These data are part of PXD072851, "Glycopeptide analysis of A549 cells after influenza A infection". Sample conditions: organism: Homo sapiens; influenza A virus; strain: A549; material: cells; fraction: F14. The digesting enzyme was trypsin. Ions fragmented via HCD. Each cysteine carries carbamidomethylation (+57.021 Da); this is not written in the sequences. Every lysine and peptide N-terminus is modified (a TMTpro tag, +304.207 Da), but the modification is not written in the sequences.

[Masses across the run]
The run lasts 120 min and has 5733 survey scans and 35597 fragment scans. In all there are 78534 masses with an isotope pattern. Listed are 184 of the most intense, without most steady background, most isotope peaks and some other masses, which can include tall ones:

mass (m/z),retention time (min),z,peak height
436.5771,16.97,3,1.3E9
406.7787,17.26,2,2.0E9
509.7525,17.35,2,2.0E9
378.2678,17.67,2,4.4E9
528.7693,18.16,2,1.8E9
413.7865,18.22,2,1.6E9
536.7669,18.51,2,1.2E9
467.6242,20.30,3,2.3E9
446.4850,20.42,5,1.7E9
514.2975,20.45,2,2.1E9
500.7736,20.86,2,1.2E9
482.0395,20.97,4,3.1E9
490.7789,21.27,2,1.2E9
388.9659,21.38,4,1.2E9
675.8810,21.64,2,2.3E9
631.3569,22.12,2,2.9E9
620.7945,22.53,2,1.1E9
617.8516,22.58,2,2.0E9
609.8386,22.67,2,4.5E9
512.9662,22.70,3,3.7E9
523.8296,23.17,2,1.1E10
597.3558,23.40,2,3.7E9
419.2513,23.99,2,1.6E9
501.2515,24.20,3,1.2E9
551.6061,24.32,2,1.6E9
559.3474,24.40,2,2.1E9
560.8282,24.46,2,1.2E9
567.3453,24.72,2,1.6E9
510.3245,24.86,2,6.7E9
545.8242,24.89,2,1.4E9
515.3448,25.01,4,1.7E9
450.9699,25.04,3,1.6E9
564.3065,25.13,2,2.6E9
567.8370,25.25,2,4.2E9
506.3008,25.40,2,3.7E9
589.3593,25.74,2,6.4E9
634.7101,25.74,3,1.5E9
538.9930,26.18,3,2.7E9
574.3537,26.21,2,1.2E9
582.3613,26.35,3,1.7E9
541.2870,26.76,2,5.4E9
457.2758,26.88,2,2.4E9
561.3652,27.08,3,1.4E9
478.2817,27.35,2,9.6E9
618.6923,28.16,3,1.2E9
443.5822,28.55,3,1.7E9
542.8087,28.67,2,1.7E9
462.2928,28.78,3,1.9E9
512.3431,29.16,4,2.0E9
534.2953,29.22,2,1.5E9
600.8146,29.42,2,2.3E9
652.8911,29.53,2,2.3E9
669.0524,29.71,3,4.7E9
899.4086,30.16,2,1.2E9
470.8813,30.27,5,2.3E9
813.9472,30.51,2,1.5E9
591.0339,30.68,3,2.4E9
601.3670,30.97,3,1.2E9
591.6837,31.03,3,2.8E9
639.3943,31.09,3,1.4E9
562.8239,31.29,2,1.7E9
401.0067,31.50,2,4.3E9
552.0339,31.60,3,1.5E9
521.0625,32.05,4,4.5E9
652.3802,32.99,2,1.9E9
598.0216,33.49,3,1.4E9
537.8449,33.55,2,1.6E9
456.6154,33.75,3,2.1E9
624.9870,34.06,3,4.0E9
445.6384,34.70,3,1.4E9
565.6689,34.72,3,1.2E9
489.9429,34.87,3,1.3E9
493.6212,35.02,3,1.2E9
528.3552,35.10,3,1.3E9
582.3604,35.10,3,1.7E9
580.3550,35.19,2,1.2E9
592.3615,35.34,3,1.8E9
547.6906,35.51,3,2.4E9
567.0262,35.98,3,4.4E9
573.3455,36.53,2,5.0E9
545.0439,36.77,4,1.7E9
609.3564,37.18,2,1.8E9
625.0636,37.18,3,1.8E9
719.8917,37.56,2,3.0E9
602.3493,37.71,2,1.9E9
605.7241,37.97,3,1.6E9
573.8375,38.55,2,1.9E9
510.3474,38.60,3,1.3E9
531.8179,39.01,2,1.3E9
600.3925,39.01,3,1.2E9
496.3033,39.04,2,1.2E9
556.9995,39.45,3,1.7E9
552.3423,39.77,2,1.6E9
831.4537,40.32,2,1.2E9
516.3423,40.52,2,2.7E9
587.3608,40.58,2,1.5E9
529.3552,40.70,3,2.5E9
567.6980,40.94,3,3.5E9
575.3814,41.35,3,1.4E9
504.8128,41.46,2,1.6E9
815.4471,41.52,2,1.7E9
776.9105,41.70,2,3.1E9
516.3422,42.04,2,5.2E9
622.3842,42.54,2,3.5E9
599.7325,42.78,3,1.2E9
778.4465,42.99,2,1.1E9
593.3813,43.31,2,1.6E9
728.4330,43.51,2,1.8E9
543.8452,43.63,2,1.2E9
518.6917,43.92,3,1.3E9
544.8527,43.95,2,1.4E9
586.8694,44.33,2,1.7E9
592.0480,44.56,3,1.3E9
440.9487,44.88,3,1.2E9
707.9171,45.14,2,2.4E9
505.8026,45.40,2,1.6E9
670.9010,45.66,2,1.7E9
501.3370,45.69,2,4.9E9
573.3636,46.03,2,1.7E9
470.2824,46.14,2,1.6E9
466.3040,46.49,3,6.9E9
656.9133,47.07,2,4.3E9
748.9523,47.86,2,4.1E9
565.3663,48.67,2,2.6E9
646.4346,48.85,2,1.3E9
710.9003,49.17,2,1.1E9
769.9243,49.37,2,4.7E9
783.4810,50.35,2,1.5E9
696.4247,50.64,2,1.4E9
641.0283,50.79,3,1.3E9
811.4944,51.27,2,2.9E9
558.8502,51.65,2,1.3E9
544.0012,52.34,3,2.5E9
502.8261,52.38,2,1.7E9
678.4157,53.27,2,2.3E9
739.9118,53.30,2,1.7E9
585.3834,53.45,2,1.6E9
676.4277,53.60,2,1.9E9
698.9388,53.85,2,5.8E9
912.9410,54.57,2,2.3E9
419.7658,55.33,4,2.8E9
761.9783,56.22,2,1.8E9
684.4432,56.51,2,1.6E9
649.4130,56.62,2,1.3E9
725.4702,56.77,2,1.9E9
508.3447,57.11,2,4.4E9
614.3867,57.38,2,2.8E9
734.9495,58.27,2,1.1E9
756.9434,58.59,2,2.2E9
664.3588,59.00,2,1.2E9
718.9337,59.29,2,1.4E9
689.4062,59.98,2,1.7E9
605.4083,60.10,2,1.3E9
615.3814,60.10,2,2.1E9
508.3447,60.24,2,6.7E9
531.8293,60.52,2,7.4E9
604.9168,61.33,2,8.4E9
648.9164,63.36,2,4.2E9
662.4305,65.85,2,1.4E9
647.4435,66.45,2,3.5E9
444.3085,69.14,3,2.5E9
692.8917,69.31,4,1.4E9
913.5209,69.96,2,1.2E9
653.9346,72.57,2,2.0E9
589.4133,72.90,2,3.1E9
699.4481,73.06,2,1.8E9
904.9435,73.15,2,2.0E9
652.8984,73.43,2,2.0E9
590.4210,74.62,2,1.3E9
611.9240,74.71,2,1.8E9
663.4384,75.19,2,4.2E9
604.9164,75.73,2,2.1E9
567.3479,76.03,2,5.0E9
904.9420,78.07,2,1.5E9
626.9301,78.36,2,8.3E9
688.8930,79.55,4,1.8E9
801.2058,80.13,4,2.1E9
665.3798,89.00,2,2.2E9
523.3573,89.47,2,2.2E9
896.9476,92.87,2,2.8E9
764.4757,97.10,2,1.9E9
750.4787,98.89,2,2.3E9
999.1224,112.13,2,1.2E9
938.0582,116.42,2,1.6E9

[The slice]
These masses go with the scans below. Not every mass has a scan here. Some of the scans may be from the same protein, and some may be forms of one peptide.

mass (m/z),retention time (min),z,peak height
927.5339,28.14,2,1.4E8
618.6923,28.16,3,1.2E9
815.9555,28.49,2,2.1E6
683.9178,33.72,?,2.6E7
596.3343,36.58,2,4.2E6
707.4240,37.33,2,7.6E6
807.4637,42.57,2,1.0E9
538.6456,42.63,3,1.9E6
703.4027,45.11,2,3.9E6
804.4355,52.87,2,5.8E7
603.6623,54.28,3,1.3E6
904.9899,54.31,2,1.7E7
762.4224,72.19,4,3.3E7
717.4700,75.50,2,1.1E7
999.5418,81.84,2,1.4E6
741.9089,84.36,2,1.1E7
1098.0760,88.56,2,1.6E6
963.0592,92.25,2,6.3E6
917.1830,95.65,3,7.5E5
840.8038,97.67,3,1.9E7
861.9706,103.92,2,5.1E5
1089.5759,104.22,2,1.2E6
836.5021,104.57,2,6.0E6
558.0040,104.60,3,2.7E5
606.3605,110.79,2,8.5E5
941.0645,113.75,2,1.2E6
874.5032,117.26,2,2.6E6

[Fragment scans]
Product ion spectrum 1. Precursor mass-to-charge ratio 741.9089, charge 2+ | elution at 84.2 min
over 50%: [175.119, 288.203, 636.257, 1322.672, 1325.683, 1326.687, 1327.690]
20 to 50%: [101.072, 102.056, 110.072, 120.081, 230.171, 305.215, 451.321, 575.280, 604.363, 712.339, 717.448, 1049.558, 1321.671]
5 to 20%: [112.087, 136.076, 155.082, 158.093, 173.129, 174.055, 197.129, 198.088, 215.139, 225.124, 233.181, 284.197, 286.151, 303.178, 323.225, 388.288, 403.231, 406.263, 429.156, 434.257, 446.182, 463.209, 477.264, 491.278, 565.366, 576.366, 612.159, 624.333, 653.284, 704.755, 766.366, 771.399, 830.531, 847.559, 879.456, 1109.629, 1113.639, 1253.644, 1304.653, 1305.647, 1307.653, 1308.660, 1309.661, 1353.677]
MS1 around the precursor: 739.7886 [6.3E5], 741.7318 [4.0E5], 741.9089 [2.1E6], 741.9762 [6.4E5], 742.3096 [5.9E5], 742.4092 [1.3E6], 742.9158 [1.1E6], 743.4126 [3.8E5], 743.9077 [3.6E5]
Assignments: Imm-Q 101.07, Imm-E 102.06, Imm-R-NH3 112.09, y1-NH3 158.09, y1 175.12, int. GLL 284.20, y2-NH3 286.15, y2 303.18, cleaved tag 305.22, a1 406.26, b1 434.26, y3-NH3 446.18, y3 463.21, b2 491.28, a3 576.37, b3 604.36, y4-NH3 636.26, y4 653.28, b4 717.45, y5 766.37, b5 830.53, y6 879.46, y8 1049.56
Best candidate: EGLLLW(+3.99)CQR
ID confidence: high
Alternative assignments: none
Protein: Alpha-actinin-4 (ACTN4, O43707) (or a close relative)

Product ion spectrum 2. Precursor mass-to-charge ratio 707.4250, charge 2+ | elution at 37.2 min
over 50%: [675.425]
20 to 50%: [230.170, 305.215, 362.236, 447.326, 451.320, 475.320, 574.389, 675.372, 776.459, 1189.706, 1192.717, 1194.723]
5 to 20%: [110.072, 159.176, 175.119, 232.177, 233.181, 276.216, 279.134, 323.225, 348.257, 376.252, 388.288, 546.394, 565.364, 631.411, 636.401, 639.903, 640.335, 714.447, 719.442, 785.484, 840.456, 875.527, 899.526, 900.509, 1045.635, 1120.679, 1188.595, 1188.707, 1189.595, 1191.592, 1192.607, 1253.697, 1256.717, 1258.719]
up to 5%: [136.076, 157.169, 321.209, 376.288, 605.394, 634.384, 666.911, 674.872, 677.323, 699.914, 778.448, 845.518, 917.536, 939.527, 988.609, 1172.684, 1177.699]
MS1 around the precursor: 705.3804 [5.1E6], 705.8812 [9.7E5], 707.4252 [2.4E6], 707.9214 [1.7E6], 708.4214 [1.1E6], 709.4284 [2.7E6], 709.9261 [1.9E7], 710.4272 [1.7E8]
Assignments: cleaved tag 305.22, b1 362.24, a2 447.33, y1 451.32, b2 475.32, a3 546.39, y2 565.36, b3 574.39, b4 631.41, y3 636.40, precursor-CH4SO^2 675.43, b5-CH4SO 714.45, y4-CH4SO 719.44, y5-CH4SO 776.46, b5 778.45, b6-CH4SO 785.48, y5 840.46, y6-CH4SO 875.53, b7-CH4SO 899.53, y6 939.53, y7-CH4SO 988.61
Best candidate: GLVGM(+15.99)ANK
ID confidence: low
Alternative assignments: GVLGM(+15.99)ANK [very low]

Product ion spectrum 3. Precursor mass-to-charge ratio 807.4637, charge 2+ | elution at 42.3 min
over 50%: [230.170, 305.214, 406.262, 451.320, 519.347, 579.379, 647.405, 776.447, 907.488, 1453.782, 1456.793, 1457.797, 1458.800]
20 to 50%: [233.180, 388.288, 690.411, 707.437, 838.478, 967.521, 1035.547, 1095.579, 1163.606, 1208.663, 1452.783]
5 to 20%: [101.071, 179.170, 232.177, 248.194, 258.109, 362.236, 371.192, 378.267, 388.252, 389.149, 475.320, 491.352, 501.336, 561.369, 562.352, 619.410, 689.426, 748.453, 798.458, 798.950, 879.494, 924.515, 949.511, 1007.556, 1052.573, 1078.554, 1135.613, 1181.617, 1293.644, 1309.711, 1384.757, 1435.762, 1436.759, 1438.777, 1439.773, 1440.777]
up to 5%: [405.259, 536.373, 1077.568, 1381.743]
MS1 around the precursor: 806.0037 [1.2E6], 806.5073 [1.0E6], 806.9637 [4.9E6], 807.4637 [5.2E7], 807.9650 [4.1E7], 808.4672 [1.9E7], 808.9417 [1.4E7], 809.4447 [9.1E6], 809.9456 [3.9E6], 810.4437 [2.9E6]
Assignments: Imm-Q 101.07, int. QE 258.11, cleaved tag 305.21, int. IQE 371.19, a1 378.27, int. QEM 389.15, b1 406.26, y1 451.32, a2 491.35, b2-H2O 501.34, b2 519.35, y2-H2O 561.37, y2-NH3 562.35, y2 579.38, a3 619.41, b3 647.41, y3-H2O 689.43, y3-NH3 690.41, y3 707.44, a4 748.45, b4 776.45, precursor-H2O^2 798.46, precursor-NH3^2 798.95, y4 838.48, a5 879.49, b5 907.49, y5-H2O 949.51, y5 967.52, a6 1007.56, b6 1035.55, y6-H2O 1077.57, y6-NH3 1078.55, y6 1095.58, a7 1135.61, b7 1163.61, y7 1208.66
Best candidate: TIQEMQQK
ID confidence: very high
Alternative assignments: none
Protein: Alpha-actinin-4 (ACTN4, O43707)

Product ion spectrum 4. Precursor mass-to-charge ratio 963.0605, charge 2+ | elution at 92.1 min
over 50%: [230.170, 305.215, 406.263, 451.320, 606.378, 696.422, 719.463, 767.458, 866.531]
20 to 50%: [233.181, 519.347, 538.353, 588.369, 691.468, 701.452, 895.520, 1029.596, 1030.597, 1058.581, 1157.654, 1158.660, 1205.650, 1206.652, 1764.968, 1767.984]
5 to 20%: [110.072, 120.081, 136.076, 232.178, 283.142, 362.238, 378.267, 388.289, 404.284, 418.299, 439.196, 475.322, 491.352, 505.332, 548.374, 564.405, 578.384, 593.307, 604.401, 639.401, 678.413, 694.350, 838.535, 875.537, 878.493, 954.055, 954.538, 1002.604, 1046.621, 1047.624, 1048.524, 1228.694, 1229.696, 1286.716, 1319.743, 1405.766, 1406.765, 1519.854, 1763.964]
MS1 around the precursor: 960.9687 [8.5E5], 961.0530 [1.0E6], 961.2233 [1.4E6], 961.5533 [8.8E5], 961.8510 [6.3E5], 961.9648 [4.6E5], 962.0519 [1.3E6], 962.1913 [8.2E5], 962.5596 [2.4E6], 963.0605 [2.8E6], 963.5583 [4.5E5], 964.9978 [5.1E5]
Assignments: Imm-F 120.08, Imm-Y 136.08, cleaved tag 305.22, a1 378.27, b1 406.26, int. FYQ 439.20, y1 451.32, a2 491.35, b2 519.35, y2 538.35, a3 578.38, b3-H2O 588.37, b3 606.38, y3 639.40, y4-H2O 678.41, a4 691.47, y4 696.42, b4-H2O 701.45, b4 719.46, y5 767.46, a5 838.54, b5 866.53, y6-NH3 878.49, y6 895.52, b6 1029.60, b6 M+1 1030.60, y7 1058.58, b7 1157.65, b7 M+1 1158.66, y8 1205.65, y8 M+1 1206.65, b8 1228.69, b8 M+1 1229.70, y10 1405.77, y10 M+1 1406.77
Best candidate: TLSIFYQAGTSK as its M+1 isotope
ID confidence: very high
Alternative assignments: none
Protein: Neurofibromin (NF1, P21359)

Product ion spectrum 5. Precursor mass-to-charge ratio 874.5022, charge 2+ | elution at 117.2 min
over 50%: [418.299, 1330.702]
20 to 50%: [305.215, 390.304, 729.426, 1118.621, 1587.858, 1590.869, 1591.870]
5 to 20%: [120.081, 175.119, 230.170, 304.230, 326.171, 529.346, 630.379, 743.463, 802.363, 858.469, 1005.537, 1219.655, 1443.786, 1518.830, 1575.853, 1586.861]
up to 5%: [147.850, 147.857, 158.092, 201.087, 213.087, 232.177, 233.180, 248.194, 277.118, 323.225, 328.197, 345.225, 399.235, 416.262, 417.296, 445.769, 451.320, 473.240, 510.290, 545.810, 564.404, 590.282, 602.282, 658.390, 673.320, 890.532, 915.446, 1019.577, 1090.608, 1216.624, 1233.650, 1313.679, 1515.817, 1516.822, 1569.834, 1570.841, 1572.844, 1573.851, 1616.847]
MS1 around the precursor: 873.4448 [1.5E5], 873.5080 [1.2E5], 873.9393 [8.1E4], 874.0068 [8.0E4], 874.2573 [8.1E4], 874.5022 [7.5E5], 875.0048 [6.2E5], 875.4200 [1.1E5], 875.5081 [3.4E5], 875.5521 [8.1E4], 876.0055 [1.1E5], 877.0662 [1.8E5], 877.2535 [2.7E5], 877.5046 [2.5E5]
Assignments: Imm-F 120.08, y1-NH3 158.09, y1 175.12, int. EA 201.09, int. PD 213.09, int. FE 277.12, cleaved tag 305.22, int. PDI 326.17, y3-NH3 328.20, y3 345.23, a1 390.30, y4-NH3 399.24, y4 416.26, b1 418.30, int. PDIF 473.24, y5 529.35, int. PDIFE 602.28, b3 630.38, y6 658.39, int. PDIFEA 673.32, y7 729.43, b4 743.46, y8 858.47, b5 890.53, y9 1005.54, b6 1019.58, b7 1090.61, y10 1118.62, y11-NH3 1216.62, b8 1219.66, y11 1233.65, y12-NH3 1313.68, y12 1330.70
Best candidate: LPDIFEAQ(+0.98)IAGLR
ID confidence: very high
Alternative assignments: none
Protein: Keratin, type II cytoskeletal 7 (KRT7, P08729) (or a close relative)

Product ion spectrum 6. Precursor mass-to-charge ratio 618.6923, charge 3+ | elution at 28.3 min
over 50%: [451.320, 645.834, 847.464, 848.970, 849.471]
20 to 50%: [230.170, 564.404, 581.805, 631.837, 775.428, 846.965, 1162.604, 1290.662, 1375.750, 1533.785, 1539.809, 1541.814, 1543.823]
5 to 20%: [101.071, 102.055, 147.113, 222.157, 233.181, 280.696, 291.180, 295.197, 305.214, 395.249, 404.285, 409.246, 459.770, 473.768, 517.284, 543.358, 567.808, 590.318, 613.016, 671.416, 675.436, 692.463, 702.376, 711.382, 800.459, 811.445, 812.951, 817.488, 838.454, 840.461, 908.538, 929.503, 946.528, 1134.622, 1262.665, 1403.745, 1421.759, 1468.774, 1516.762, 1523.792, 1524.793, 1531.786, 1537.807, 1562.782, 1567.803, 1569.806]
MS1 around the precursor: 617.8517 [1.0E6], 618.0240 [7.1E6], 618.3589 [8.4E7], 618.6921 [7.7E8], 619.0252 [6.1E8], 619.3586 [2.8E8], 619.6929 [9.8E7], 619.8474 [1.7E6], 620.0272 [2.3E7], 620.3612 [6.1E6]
Assignments: Imm-Q 101.07, Imm-E 102.06, b2^2 280.70, cleaved tag 305.21, b1 404.29, b4^2 409.25, y1 451.32, b5^2 473.77, b6^2 517.28, b2-NH3 543.36, y2 564.40, b7^2 581.81, precursor-NH3^3 613.02, b8^2 645.83, b3-NH3 671.42, y3-NH3 675.44, y3 692.46, b9^2 702.38, b4-NH3 800.46, b4 817.49, y5 908.54, b5-NH3 929.50, b5 946.53, b7 1162.60, a8 1262.67, b8 1290.66, a9 1375.75, b9 1403.75
Best candidate: VRQEESEQIK
ID confidence: very high
Alternative assignments: none
Protein: Keratin, type II cytoskeletal 7 (KRT7, P08729) (or a close relative)

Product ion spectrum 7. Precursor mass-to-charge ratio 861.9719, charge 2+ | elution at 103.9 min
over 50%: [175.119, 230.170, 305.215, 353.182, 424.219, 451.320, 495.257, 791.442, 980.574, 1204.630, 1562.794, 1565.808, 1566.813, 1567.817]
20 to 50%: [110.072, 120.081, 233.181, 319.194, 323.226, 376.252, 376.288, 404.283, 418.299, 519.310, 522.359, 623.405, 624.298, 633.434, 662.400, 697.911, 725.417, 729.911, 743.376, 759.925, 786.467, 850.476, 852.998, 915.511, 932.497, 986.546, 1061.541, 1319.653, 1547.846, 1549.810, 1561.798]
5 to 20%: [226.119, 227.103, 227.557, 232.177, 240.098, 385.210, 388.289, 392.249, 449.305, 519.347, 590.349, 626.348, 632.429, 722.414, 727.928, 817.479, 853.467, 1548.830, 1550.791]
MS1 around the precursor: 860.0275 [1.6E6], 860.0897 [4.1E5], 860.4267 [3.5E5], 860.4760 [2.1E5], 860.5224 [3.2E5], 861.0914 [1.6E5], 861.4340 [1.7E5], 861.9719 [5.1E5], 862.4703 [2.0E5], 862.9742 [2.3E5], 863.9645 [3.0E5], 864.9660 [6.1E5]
Assignments: Imm-F 120.08, y1 175.12, cleaved tag 305.22, a1 376.29, b1 404.28, b2 519.31, b3 590.35, y5 662.40, y6 791.44, b5 817.48, precursor-NH3^2 853.47, b6 932.50, b7 1061.54, y10 1204.63, y11 1319.65, b11 1548.83
Best candidate: VDALNDEINFLR
ID confidence: very high
Alternative assignments: none
Protein: Keratin, type II cytoskeletal 7 (KRT7, P08729) (or a close relative)

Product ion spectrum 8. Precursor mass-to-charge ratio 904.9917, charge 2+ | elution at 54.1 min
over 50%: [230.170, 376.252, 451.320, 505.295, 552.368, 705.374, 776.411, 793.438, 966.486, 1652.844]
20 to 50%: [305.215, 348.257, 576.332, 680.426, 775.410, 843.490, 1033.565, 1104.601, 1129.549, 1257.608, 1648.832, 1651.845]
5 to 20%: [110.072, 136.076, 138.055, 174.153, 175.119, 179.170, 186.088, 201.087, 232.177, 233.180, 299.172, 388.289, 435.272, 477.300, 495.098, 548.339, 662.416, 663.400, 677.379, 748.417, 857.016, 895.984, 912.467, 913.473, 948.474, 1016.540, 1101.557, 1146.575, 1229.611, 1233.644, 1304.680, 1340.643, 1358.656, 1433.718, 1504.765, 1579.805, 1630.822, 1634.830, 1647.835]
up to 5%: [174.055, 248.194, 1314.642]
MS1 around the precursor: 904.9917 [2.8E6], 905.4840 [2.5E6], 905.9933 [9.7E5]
Assignments: Imm-Y 136.08, int. EA 201.09, cleaved tag 305.22, a1 348.26, b1 376.25, y1 451.32, a2 477.30, b2 505.30, a3 548.34, y2 552.37, b3 576.33, y3-H2O 662.42, y3-NH3 663.40, a4 677.38, y3 680.43, b4 705.37, a5 748.42, b5 776.41, y4 843.49, precursor-H2O^2 895.98, b6-H2O 948.47, b6 966.49, y5-NH3 1016.54, y5 1033.57, a7 1101.56, y6 1104.60, b7 1129.55, a8 1229.61, y7 1233.64, b8 1257.61, y8 1304.68, b9-H2O 1340.64, b9 1358.66, y9 1433.72
Best candidate: AEAEAW(+3.99)YQTK
ID confidence: high
Alternative assignments: none
Protein: Keratin, type II cytoskeletal 7 (KRT7, P08729) (or a close relative)

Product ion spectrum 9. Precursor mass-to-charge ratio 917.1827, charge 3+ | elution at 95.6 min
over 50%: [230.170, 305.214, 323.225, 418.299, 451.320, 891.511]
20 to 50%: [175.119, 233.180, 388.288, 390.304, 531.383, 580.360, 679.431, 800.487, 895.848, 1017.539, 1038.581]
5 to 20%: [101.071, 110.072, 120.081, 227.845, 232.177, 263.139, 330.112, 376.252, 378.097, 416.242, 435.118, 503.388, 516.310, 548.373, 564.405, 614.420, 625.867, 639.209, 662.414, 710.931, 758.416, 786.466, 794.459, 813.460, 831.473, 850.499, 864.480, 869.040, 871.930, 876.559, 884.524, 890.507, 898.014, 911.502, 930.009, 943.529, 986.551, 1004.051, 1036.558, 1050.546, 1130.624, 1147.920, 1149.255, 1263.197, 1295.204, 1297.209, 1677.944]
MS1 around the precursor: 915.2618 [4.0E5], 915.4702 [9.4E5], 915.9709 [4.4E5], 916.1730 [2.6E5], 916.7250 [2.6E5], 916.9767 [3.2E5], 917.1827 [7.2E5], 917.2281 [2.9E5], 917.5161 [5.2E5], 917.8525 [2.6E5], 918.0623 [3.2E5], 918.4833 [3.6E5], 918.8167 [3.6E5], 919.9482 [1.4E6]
Assignments: Imm-F 120.08, cleaved tag 305.21, a1 390.30, b1 418.30, y1 451.32, a2 503.39, b2 531.38, y2 580.36, b3-CH4SO 614.42, int. GATK 662.41, y3 679.43, y8^2 786.47, y4 794.46, b5-CH4SO 800.49, y10^2 850.50, b5 864.48, y5 891.51, precursor-CH4SO^3 895.85, precursor-NH3^3 911.50, b12^2 930.01, y12^2 943.53, b7-CH4SO 986.55, y14^2 1036.56, y6 1038.58, b7 1050.55
Best candidate: ILM(+15.99)ADADGATKFPDVEK
ID confidence: very high
Alternative assignments: none
Protein: Dolichyl-phosphate beta-glucosyltransferase (ALG5, Q9Y673)

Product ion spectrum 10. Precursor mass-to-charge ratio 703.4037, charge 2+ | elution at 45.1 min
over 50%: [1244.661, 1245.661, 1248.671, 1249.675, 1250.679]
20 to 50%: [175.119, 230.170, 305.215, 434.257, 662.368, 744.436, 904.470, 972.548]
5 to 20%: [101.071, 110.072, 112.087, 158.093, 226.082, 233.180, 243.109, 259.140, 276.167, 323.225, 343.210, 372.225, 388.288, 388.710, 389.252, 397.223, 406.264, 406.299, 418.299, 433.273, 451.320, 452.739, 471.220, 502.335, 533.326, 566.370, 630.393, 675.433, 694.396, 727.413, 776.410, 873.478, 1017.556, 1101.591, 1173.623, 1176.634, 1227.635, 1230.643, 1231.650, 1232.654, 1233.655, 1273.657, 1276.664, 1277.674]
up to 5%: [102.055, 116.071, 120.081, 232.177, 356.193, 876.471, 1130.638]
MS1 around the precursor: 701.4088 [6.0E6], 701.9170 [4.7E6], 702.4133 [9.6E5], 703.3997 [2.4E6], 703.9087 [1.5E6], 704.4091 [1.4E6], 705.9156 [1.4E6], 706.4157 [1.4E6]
Assignments: Imm-Q 101.07, Imm-E 102.06, Imm-R-NH3 112.09, y1-NH3 158.09, y1 175.12, y2-NH3 259.14, y2 276.17, cleaved tag 305.22, int. NQI 356.19, y3-NH3 372.23, y3 389.25, a1 406.26, b1 434.26, int. VENQ 471.22, y4 502.34, b2 533.33, y5 630.39, b3 662.37, precursor-H2O^2 694.40, y6-NH3 727.41, y6 744.44, b4 776.41, y7 873.48, a5 876.47, b5 904.47, y8 972.55, b6 1017.56, b7 1130.64
Best candidate: EVENQILTR
ID confidence: very high
Alternative assignments: none
Protein: Alpha-actinin-4 (ACTN4, O43707) (or a close relative)

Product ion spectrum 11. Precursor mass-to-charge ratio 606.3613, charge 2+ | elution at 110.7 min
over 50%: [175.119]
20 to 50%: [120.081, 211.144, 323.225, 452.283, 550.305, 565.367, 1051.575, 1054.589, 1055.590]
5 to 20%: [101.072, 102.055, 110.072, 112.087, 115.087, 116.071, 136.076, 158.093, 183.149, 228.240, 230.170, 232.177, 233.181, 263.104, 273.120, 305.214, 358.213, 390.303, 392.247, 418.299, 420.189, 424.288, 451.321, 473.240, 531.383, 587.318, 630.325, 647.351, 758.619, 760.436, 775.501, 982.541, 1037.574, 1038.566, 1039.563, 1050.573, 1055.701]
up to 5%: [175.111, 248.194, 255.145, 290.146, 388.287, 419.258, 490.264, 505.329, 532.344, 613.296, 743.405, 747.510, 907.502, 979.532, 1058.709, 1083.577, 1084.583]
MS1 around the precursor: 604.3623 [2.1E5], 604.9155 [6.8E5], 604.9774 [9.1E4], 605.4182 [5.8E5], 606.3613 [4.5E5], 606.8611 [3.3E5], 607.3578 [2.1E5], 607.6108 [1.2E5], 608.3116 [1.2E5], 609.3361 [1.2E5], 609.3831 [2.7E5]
Assignments: Imm-R-NH3 112.09, Imm-F 120.08, y1-NH3 158.09, y1 175.12, int. LP-CO 183.15, int. LP 211.14, int. FD 263.10, y2-NH3 273.12, y2 290.15, cleaved tag 305.21, int. PLF 358.21, y3-NH3 420.19, a1 424.29, b1 452.28, int. PLFD 473.24, y4 550.31, b2 565.37, y5-NH3 630.33, y5 647.35, y6-NH3 743.41, a4 747.51, y6 760.44, b4 775.50
Best candidate: FLPLFDR
ID confidence: high
Alternative assignments: none
Protein: 10 kDa heat shock protein, mitochondrial (HSPE1, P61604)

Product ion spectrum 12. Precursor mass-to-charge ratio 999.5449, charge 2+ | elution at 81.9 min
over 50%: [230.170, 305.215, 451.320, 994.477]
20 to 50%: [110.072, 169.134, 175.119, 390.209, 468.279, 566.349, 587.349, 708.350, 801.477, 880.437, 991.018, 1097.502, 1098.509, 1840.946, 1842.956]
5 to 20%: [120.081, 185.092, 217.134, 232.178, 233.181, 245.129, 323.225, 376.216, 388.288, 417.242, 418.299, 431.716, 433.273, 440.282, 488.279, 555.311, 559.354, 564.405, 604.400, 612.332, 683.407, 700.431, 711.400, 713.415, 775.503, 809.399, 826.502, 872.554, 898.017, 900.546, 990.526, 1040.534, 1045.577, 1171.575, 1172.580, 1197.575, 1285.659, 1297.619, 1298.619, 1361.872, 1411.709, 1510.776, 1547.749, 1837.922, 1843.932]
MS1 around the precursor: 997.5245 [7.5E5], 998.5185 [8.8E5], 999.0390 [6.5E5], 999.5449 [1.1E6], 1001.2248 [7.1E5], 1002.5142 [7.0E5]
Assignments: Imm-F 120.08, cleaved tag 305.22, a1 440.28, y1 451.32, b1 468.28, b2 555.31, y2 566.35, b3 612.33, a4 683.41, b4 711.40, y3 713.42, y4 826.50, precursor-NH3^2 990.53, b7 1040.53, b8 1171.58, b8 M+1 1172.58
Best candidate: YSGVNQSMLFDK as its M+1 isotope
ID confidence: very high
Alternative assignments: none
Protein: ATPase family AAA domain-containing protein 2 (ATAD2, Q6PL18)

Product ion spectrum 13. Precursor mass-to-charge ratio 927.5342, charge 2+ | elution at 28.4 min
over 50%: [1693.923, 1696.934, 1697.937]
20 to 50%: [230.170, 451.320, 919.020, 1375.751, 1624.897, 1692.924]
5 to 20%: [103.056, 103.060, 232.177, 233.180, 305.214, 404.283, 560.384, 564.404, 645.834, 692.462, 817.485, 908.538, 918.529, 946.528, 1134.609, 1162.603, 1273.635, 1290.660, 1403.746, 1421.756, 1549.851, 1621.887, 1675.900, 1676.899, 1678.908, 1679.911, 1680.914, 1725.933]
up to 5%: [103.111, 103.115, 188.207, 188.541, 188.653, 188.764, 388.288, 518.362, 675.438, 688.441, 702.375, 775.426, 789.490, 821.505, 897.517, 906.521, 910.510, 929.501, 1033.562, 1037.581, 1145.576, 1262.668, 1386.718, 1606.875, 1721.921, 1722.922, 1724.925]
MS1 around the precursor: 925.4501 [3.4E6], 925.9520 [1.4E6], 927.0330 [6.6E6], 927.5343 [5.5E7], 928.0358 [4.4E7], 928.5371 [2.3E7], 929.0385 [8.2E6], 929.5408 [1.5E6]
The same neutral mass as scan 6, at another charge and at about the same time. Recurring here: that scan's b8, b8^2, b9, b9^2, y1, y2, y3 and y5.
Assignments: cleaved tag 305.21, b1 404.28, y1 451.32, b2 560.38, y2 564.40, b8^2 645.83, y3-NH3 675.44, b3 688.44, y3 692.46, b9^2 702.38, a4 789.49, b4 817.49, y4 821.51, y5 908.54, precursor-H2O^2 918.53, precursor-NH3^2 919.02, b5-NH3 929.50, b5 946.53, b6 1033.56, y6 1037.58, a7 1134.61, b7-NH3 1145.58, b7 1162.60, a8 1262.67, b8-NH3 1273.64, b8 1290.66, a9 1375.75, b9-NH3 1386.72, b9 1403.75
Best candidate: VRQEESEQIK
ID confidence: very high
Alternative assignments: none
Protein: Keratin, type II cytoskeletal 7 (KRT7, P08729) (or a close relative)

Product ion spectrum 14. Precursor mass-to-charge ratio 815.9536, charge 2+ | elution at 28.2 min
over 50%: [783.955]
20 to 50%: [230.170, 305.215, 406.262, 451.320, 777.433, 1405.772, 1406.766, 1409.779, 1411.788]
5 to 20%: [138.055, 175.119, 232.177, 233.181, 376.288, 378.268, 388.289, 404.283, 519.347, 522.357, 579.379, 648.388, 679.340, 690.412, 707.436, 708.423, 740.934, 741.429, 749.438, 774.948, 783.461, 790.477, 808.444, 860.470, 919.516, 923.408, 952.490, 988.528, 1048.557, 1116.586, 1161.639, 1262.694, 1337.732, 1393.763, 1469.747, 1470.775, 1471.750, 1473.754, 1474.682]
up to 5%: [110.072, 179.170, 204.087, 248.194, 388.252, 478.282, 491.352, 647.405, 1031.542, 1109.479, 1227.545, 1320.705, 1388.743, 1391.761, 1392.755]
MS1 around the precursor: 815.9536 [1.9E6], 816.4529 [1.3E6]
Relative to scan 3, the neutral mass is about 16.98 Da heavier. Recurring here: that scan's b1, b2, y1, y2 and y3.
Assignments: cleaved tag 305.22, a1 378.27, b1 406.26, y1 451.32, a2 491.35, b2 519.35, y2 579.38, b3 648.39, y3-NH3 690.41, y3 707.44, a4 749.44, b4 777.43, precursor-CH4SO^2 783.96, y4-CH4SO 790.48, b5-CH4SO 860.47, y5-CH4SO 919.52, b6-CH4SO 988.53, y6-CH4SO 1048.56, b7-CH4SO 1116.59, y7-CH4SO 1161.64
Best candidate: TIQ(+0.98)EM(+15.99)QQK
ID confidence: very high
Alternative assignments: none
Protein: Alpha-actinin-4 (ACTN4, O43707)

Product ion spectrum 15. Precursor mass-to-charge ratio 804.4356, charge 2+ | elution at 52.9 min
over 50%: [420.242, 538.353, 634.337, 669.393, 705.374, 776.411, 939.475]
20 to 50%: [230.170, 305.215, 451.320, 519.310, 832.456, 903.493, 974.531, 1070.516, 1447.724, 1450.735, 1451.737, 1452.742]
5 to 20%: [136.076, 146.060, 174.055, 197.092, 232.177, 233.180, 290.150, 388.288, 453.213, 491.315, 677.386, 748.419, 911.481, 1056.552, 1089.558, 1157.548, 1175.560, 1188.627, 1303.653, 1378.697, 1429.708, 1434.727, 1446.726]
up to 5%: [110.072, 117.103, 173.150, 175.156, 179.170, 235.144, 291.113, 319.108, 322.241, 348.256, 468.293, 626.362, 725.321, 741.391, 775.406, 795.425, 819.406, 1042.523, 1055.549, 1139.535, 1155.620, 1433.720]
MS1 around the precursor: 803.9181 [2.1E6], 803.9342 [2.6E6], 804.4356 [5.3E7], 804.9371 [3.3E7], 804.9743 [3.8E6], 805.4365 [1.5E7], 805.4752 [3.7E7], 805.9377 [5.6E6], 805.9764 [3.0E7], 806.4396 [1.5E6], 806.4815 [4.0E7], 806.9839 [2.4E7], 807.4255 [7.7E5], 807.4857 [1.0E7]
Assignments: Imm-Y 136.08, cleaved tag 305.22, b1 420.24, y1 451.32, a2 491.32, b2 519.31, y2 538.35, b3 634.34, y3 669.39, b4 705.37, a5 748.42, b5 776.41, precursor-H2O^2 795.43, y4 832.46, y5 903.49, a6 911.48, b6 939.48, y6 974.53, a7 1042.52, b7 1070.52, y7 1089.56, b8-H2O 1139.54, b8 1157.55, y8 1188.63
Best candidate: DVDAAYMSK
ID confidence: very high
Alternative assignments: none
Protein: Keratin, type II cytoskeletal 7 (KRT7, P08729) (or a close relative)

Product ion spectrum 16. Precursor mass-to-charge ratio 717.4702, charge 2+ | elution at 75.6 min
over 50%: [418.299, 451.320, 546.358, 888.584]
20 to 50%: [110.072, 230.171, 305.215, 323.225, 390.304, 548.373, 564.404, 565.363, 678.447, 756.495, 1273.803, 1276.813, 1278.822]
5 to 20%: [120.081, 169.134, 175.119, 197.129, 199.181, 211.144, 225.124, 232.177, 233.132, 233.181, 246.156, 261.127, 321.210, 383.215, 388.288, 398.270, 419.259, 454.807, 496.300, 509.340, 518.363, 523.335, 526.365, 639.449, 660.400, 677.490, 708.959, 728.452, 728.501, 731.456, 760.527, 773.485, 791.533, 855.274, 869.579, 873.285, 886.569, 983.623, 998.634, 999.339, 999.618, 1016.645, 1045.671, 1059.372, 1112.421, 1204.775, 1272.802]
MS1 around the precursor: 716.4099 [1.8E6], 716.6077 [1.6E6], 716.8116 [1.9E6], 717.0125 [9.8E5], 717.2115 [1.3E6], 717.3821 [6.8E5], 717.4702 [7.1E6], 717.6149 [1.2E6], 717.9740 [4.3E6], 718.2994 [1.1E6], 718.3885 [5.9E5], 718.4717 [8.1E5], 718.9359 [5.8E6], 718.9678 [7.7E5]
Assignments: int. PL 211.14, cleaved tag 305.22, a1 390.30, b1 418.30, y1 451.32, a2 518.36, b2 546.36, y2 565.36, y3 678.45, precursor-NH3^2 708.96, a4 728.50, b4 756.50, y4 791.53, b5 869.58, y5 888.58, b6 983.62, y6-NH3 999.62, y6 1016.65
Best candidate: LQPLLNK
ID confidence: very high
Alternative assignments: none
Protein: Neurofibromin (NF1, P21359)

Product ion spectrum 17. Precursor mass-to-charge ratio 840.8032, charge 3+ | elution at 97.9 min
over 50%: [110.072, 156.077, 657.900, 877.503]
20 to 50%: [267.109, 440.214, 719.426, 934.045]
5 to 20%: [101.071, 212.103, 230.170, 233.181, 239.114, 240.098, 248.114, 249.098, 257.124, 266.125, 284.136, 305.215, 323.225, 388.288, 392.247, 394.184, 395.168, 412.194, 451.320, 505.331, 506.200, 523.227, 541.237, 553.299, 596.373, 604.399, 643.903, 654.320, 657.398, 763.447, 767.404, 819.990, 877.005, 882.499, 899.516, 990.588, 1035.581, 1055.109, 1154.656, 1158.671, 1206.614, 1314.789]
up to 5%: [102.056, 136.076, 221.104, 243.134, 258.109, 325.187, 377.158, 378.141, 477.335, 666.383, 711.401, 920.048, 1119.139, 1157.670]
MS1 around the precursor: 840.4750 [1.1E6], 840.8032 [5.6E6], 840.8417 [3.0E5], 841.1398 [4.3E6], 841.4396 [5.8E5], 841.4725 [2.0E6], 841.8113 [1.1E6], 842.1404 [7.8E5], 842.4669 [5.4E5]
Assignments: Imm-Q 101.07, Imm-E 102.06, Imm-H 110.07, Imm-Y 136.08, y1 156.08, int. PN 212.10, int. EQ-H2O 240.10, int. LE 243.13, int. QQ 257.12, int. EQ 258.11, y2-H2O 266.13, y2-NH3 267.11, y2 284.14, cleaved tag 305.22, int. PNL 325.19, b1 392.25, y3-H2O 394.18, y3-NH3 395.17, y3 412.19, int. PNLD 440.21, a2 477.34, b2 505.33, y4-H2O 523.23, y4 541.24, int. PNLDL 553.30, int. YK 596.37, b3 604.40, y5 654.32, b6^2 657.90, int. PNLDLL 666.38, int. DYK 711.40, b4 719.43, b8^2 763.45, y6 767.40, b9^2 819.99, b10^2 877.50, b11^2 934.05, b12^2 990.59, b13^2 1055.11, b14^2 1119.14, y10 1206.61, b6 1314.79
Best candidate: SIVDYKPNLDLLEQQH
ID confidence: very high
Alternative assignments: none
Protein: Alpha-actinin-4 (ACTN4, O43707)

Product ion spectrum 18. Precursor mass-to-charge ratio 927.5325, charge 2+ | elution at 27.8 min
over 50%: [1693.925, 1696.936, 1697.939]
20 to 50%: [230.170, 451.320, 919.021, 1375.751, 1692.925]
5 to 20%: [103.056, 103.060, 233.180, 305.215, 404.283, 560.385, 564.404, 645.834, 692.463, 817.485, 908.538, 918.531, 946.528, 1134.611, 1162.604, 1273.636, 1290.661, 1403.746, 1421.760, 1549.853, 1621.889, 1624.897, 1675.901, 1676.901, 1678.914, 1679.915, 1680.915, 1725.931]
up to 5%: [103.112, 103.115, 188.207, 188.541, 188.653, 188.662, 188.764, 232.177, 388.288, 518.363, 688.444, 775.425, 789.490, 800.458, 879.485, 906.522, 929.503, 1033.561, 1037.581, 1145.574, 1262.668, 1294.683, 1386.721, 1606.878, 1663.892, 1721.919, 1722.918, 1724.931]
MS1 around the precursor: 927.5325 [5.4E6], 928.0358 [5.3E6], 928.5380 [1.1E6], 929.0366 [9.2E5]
Same precursor as scan 13. The peaks in common include scan 13's b8, b8^2, b9, y1, y2, y3, y5 and y6.
Assignments: cleaved tag 305.22, b1 404.28, y1 451.32, b2 560.39, y2 564.40, b8^2 645.83, b3 688.44, y3 692.46, a4 789.49, b4-NH3 800.46, b4 817.49, y5 908.54, precursor-H2O^2 918.53, precursor-NH3^2 919.02, b5-NH3 929.50, b5 946.53, b6 1033.56, y6 1037.58, a7 1134.61, b7-NH3 1145.57, b7 1162.60, a8 1262.67, b8-NH3 1273.64, b8 1290.66, y8 1294.68, a9 1375.75, b9-NH3 1386.72, b9 1403.75
Best candidate: VRQEESEQIK
ID confidence: very high
Alternative assignments: none
Protein: Keratin, type II cytoskeletal 7 (KRT7, P08729) (or a close relative)

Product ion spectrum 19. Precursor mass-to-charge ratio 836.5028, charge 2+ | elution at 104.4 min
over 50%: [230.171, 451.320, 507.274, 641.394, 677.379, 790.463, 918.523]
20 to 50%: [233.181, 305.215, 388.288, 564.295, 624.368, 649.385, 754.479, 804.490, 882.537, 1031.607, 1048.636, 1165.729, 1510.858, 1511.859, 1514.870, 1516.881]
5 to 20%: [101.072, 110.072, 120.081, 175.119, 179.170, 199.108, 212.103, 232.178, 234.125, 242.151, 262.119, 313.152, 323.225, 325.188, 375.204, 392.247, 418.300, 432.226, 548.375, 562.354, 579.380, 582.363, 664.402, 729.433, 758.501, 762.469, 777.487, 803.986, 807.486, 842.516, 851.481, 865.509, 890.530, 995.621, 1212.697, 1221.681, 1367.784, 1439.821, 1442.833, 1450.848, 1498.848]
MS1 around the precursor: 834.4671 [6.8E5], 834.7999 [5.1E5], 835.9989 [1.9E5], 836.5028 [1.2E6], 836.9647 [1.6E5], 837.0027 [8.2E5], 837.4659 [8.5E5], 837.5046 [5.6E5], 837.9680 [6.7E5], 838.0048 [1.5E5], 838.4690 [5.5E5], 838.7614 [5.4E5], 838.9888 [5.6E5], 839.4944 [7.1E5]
Assignments: Imm-Q 101.07, int. LQ 242.15, cleaved tag 305.22, b1 392.25, int. QLW(+3.99) 432.23, y1 451.32, b2 507.27, b3 564.30, y2-NH3 624.37, y2 641.39, a4 649.39, b4 677.38, y3 754.48, a5 762.47, b5 790.46, y4-NH3 865.51, y4 882.54, a6 890.53, b6 918.52, y5 995.62, b7 1031.61, y7 1165.73, b8 1221.68
Best candidate: SDGLLQLW(+3.99)K
ID confidence: high
Alternative assignments: none
Protein: Pleckstrin homology-like domain family A member 1 (PHLDA1, Q8WV24)

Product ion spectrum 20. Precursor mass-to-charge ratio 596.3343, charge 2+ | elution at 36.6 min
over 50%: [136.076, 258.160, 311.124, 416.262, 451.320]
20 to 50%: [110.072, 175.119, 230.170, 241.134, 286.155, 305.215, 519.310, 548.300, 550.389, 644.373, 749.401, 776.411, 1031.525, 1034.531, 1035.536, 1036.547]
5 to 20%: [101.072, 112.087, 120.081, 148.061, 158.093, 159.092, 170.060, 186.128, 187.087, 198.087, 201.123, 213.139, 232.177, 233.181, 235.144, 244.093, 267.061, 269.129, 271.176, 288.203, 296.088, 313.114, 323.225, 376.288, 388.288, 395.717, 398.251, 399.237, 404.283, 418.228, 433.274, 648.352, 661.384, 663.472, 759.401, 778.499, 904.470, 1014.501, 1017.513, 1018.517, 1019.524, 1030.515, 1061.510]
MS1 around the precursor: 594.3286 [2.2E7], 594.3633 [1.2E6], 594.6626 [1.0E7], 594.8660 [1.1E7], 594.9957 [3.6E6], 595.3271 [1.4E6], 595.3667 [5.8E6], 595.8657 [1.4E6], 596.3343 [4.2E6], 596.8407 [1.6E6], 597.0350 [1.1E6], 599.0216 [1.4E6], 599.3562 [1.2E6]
Assignments: Imm-Q 101.07, Imm-R-NH3 112.09, y1-NH3 158.09, y1 175.12, y2-NH3 271.18, y2 288.20, cleaved tag 305.22, y3-H2O 398.25, y3-NH3 399.24, y3 416.26, b1 433.27, b2 548.30, y5 644.37, b3 661.38, y6 759.40, b4 776.41, b5 904.47
Best candidate: QDLDQLR
ID confidence: very high
Alternative assignments: none
Protein: Inositol 1,4,5-trisphosphate-gated calcium channel ITPR1 (ITPR1, Q14643)

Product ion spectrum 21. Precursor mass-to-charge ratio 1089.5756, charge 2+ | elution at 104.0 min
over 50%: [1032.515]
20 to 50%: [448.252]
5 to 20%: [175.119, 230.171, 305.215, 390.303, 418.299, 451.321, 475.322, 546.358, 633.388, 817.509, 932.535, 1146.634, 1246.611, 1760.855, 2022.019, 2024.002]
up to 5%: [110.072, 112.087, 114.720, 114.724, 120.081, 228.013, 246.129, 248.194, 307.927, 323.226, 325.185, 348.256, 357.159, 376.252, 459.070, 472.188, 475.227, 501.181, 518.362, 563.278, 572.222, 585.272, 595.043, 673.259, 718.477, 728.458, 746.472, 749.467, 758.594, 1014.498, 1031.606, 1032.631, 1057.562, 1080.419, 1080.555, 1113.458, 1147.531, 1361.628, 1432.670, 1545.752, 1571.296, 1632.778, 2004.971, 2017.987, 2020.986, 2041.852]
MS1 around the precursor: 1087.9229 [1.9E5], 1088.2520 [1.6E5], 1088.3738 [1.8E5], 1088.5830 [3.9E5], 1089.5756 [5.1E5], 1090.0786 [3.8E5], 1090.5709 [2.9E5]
Assignments: Imm-R-NH3 112.09, y1 175.12, cleaved tag 305.22, int. PMQ 357.16, a1 390.30, b1 418.30, y4 448.25, int. DPMQ 472.19, b2 475.32, a3 518.36, b3 546.36, y5 563.28, int. PMQLD 585.27, b4 633.39, a5 718.48, b5-H2O 728.46, b5 746.47, b6 817.51, b7 932.54, y9-H2O 1014.50, b8 1031.61, y9 1032.52, b9 1146.63, y10 1147.53, y11 1246.61, y12 1361.63, y13 1432.67, y14 1545.75, y15 1632.78, y17 1760.86
Best candidate: IGASLADVDPMQLDSSVR
ID confidence: very high
Alternative assignments: none
Protein: ATPase family AAA domain-containing protein 2 (ATAD2, Q6PL18)

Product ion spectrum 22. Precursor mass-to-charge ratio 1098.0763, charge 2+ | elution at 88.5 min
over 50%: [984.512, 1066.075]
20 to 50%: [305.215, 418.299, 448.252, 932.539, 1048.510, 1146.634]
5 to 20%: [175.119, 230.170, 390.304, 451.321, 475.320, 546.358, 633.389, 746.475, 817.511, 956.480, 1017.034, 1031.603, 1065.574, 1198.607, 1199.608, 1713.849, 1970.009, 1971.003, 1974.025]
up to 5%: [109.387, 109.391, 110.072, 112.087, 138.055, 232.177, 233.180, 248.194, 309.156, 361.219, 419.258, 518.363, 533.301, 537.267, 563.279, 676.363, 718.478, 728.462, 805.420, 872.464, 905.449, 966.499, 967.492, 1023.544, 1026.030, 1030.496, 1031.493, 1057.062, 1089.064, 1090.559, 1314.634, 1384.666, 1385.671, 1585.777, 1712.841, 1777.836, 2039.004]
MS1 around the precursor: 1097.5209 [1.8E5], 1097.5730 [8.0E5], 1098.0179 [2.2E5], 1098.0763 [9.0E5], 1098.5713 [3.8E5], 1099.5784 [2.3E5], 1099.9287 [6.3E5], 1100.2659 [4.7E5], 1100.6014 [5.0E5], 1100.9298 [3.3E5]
Assignments: Imm-R-NH3 112.09, y1 175.12, cleaved tag 305.22, y3 361.22, a1 390.30, b1 418.30, y4 448.25, b2 475.32, a3 518.36, b3 546.36, y5 563.28, b4 633.39, y6 676.36, a5 718.48, b5-H2O 728.46, b5 746.48, b6 817.51, b7 932.54, y9-CH4SO 984.51, y9-H2O 1030.50, y9-H2O M+1 1031.49, b8 1031.60, y9 1048.51, precursor-CH4SO^2 1065.57, precursor-CH4SO^2 M+1 1066.08, precursor-NH3^2 1089.06, b9 1146.63, y11-CH4SO 1198.61, y11-CH4SO M+1 1199.61, y13-CH4SO 1384.67, y13-CH4SO M+1 1385.67, y17-CH4SO 1712.84, y17-CH4SO M+1 1713.85
Best candidate: IGASLADVDPM(+15.99)QLDSSVR as its M+1 isotope
ID confidence: very high
Alternative assignments: none
Protein: ATPase family AAA domain-containing protein 2 (ATAD2, Q6PL18)

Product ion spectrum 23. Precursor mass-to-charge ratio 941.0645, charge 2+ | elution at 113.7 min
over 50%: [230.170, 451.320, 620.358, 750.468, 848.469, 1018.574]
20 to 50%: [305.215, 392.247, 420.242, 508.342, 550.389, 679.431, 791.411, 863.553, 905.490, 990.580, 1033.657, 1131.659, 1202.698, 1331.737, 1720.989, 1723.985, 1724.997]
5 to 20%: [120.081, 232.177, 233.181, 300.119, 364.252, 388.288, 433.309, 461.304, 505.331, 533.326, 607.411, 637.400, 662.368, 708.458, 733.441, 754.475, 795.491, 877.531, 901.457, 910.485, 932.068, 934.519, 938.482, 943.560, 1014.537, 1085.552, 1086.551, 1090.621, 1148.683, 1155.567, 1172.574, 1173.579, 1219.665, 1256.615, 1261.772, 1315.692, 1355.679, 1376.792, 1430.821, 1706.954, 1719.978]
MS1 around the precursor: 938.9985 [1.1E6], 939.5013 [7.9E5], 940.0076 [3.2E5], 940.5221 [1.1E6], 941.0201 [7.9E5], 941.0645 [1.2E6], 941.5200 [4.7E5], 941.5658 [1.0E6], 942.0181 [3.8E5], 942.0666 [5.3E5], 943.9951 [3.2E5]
Assignments: cleaved tag 305.22, a1 364.25, b1 392.25, y1-H2O 433.31, y1 451.32, b2 505.33, y2 550.39, b3 620.36, y3 679.43, b4 733.44, y4 750.47, b5 848.47, y5 863.55, b6 905.49, a7 990.58, b7 1018.57, y7 1033.66, b8 1131.66, y8 1148.68, b9 1202.70, y9 1261.77, b10 1331.74, y10 1376.79
Best candidate: SLDLDGIIAEVK
ID confidence: very high
Alternative assignments: none
Protein: Keratin, type II cytoskeletal 7 (KRT7, P08729) (or a close relative)
Likely also present: DLEEFFSTVGK [z=2] - y2 508.34, b2 533.33, y3 607.41, b3 662.37, y4 708.46, b4 791.41, y5 795.49, b5 938.48, b6 1085.55, b7 1172.57

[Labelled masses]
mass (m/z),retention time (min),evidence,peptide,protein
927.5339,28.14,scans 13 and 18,VRQEESEQIK,KRT7 (or a close relative)
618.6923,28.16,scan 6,VRQEESEQIK,KRT7 (or a close relative)
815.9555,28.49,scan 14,TIQ(+0.98)EM(+15.99)QQK,ACTN4
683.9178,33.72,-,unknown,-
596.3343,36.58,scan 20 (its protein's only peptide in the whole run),QDLDQLR,ITPR1 (rests on one peptide)
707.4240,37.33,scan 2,GLVGM(+15.99)ANK (only a guess),-
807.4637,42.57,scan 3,TIQEMQQK,ACTN4
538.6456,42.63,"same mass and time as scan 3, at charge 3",TIQEMQQK,ACTN4
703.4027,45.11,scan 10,EVENQILTR,ACTN4 (or a close relative)
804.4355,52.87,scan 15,DVDAAYMSK,KRT7 (or a close relative)
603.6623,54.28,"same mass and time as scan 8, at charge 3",AEAEAW(+3.99)YQTK,KRT7 (or a close relative)
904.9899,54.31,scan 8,AEAEAW(+3.99)YQTK,KRT7 (or a close relative)
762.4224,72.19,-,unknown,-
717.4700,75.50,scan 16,LQPLLNK,NF1
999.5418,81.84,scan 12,YSGVNQSMLFDK as its M+1 isotope,ATAD2
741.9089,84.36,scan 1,EGLLLW(+3.99)CQR,ACTN4 (or a close relative)
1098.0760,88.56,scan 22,IGASLADVDPM(+15.99)QLDSSVR as its M+1 isotope,ATAD2
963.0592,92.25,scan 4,TLSIFYQAGTSK as its M+1 isotope,NF1
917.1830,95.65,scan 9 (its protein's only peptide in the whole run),ILM(+15.99)ADADGATKFPDVEK,ALG5 (rests on one peptide)
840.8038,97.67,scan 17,SIVDYKPNLDLLEQQH,ACTN4
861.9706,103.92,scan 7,VDALNDEINFLR,KRT7 (or a close relative)
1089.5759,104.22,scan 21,IGASLADVDPMQLDSSVR,ATAD2
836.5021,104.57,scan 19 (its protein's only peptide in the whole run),SDGLLQLW(+3.99)K,PHLDA1 (rests on one peptide)
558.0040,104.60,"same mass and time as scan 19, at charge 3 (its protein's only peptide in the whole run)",SDGLLQLW(+3.99)K,PHLDA1 (rests on one peptide)
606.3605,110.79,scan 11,FLPLFDR,HSPE1
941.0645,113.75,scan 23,SLDLDGIIAEVK,KRT7 (or a close relative)
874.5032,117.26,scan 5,LPDIFEAQ(+0.98)IAGLR,KRT7 (or a close relative)

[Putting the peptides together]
- Scans 1, 3, 10, 14 and 17: 4 peptides of Alpha-actinin-4 (ACTN4, O43707). These scans cover residues 167-175, 324-331, 696-711 and 749-757 of its 911 residues. 2 of the peptides could also come from a close relative.
- Scans 4 and 16: 2 peptides of Neurofibromin (NF1, P21359). These scans cover residues 1589-1600 and 2301-2307 of its 2839 residues.
- Scans 5, 6, 7, 8, 13, 15, 18 and 23: 6 peptides of Keratin, type II cytoskeletal 7 (KRT7, P08729). These scans cover residues 87-96, 137-149, 200-208, 215-226, 254-265 and 277-286 of its 469 residues. 1 of the peptides could also come from a close relative.
- Scans 12, 21 and 22: 2 peptides of ATPase family AAA domain-containing protein 2 (ATAD2, Q6PL18). These scans cover residues 164-175 and 407-424 of its 1390 residues.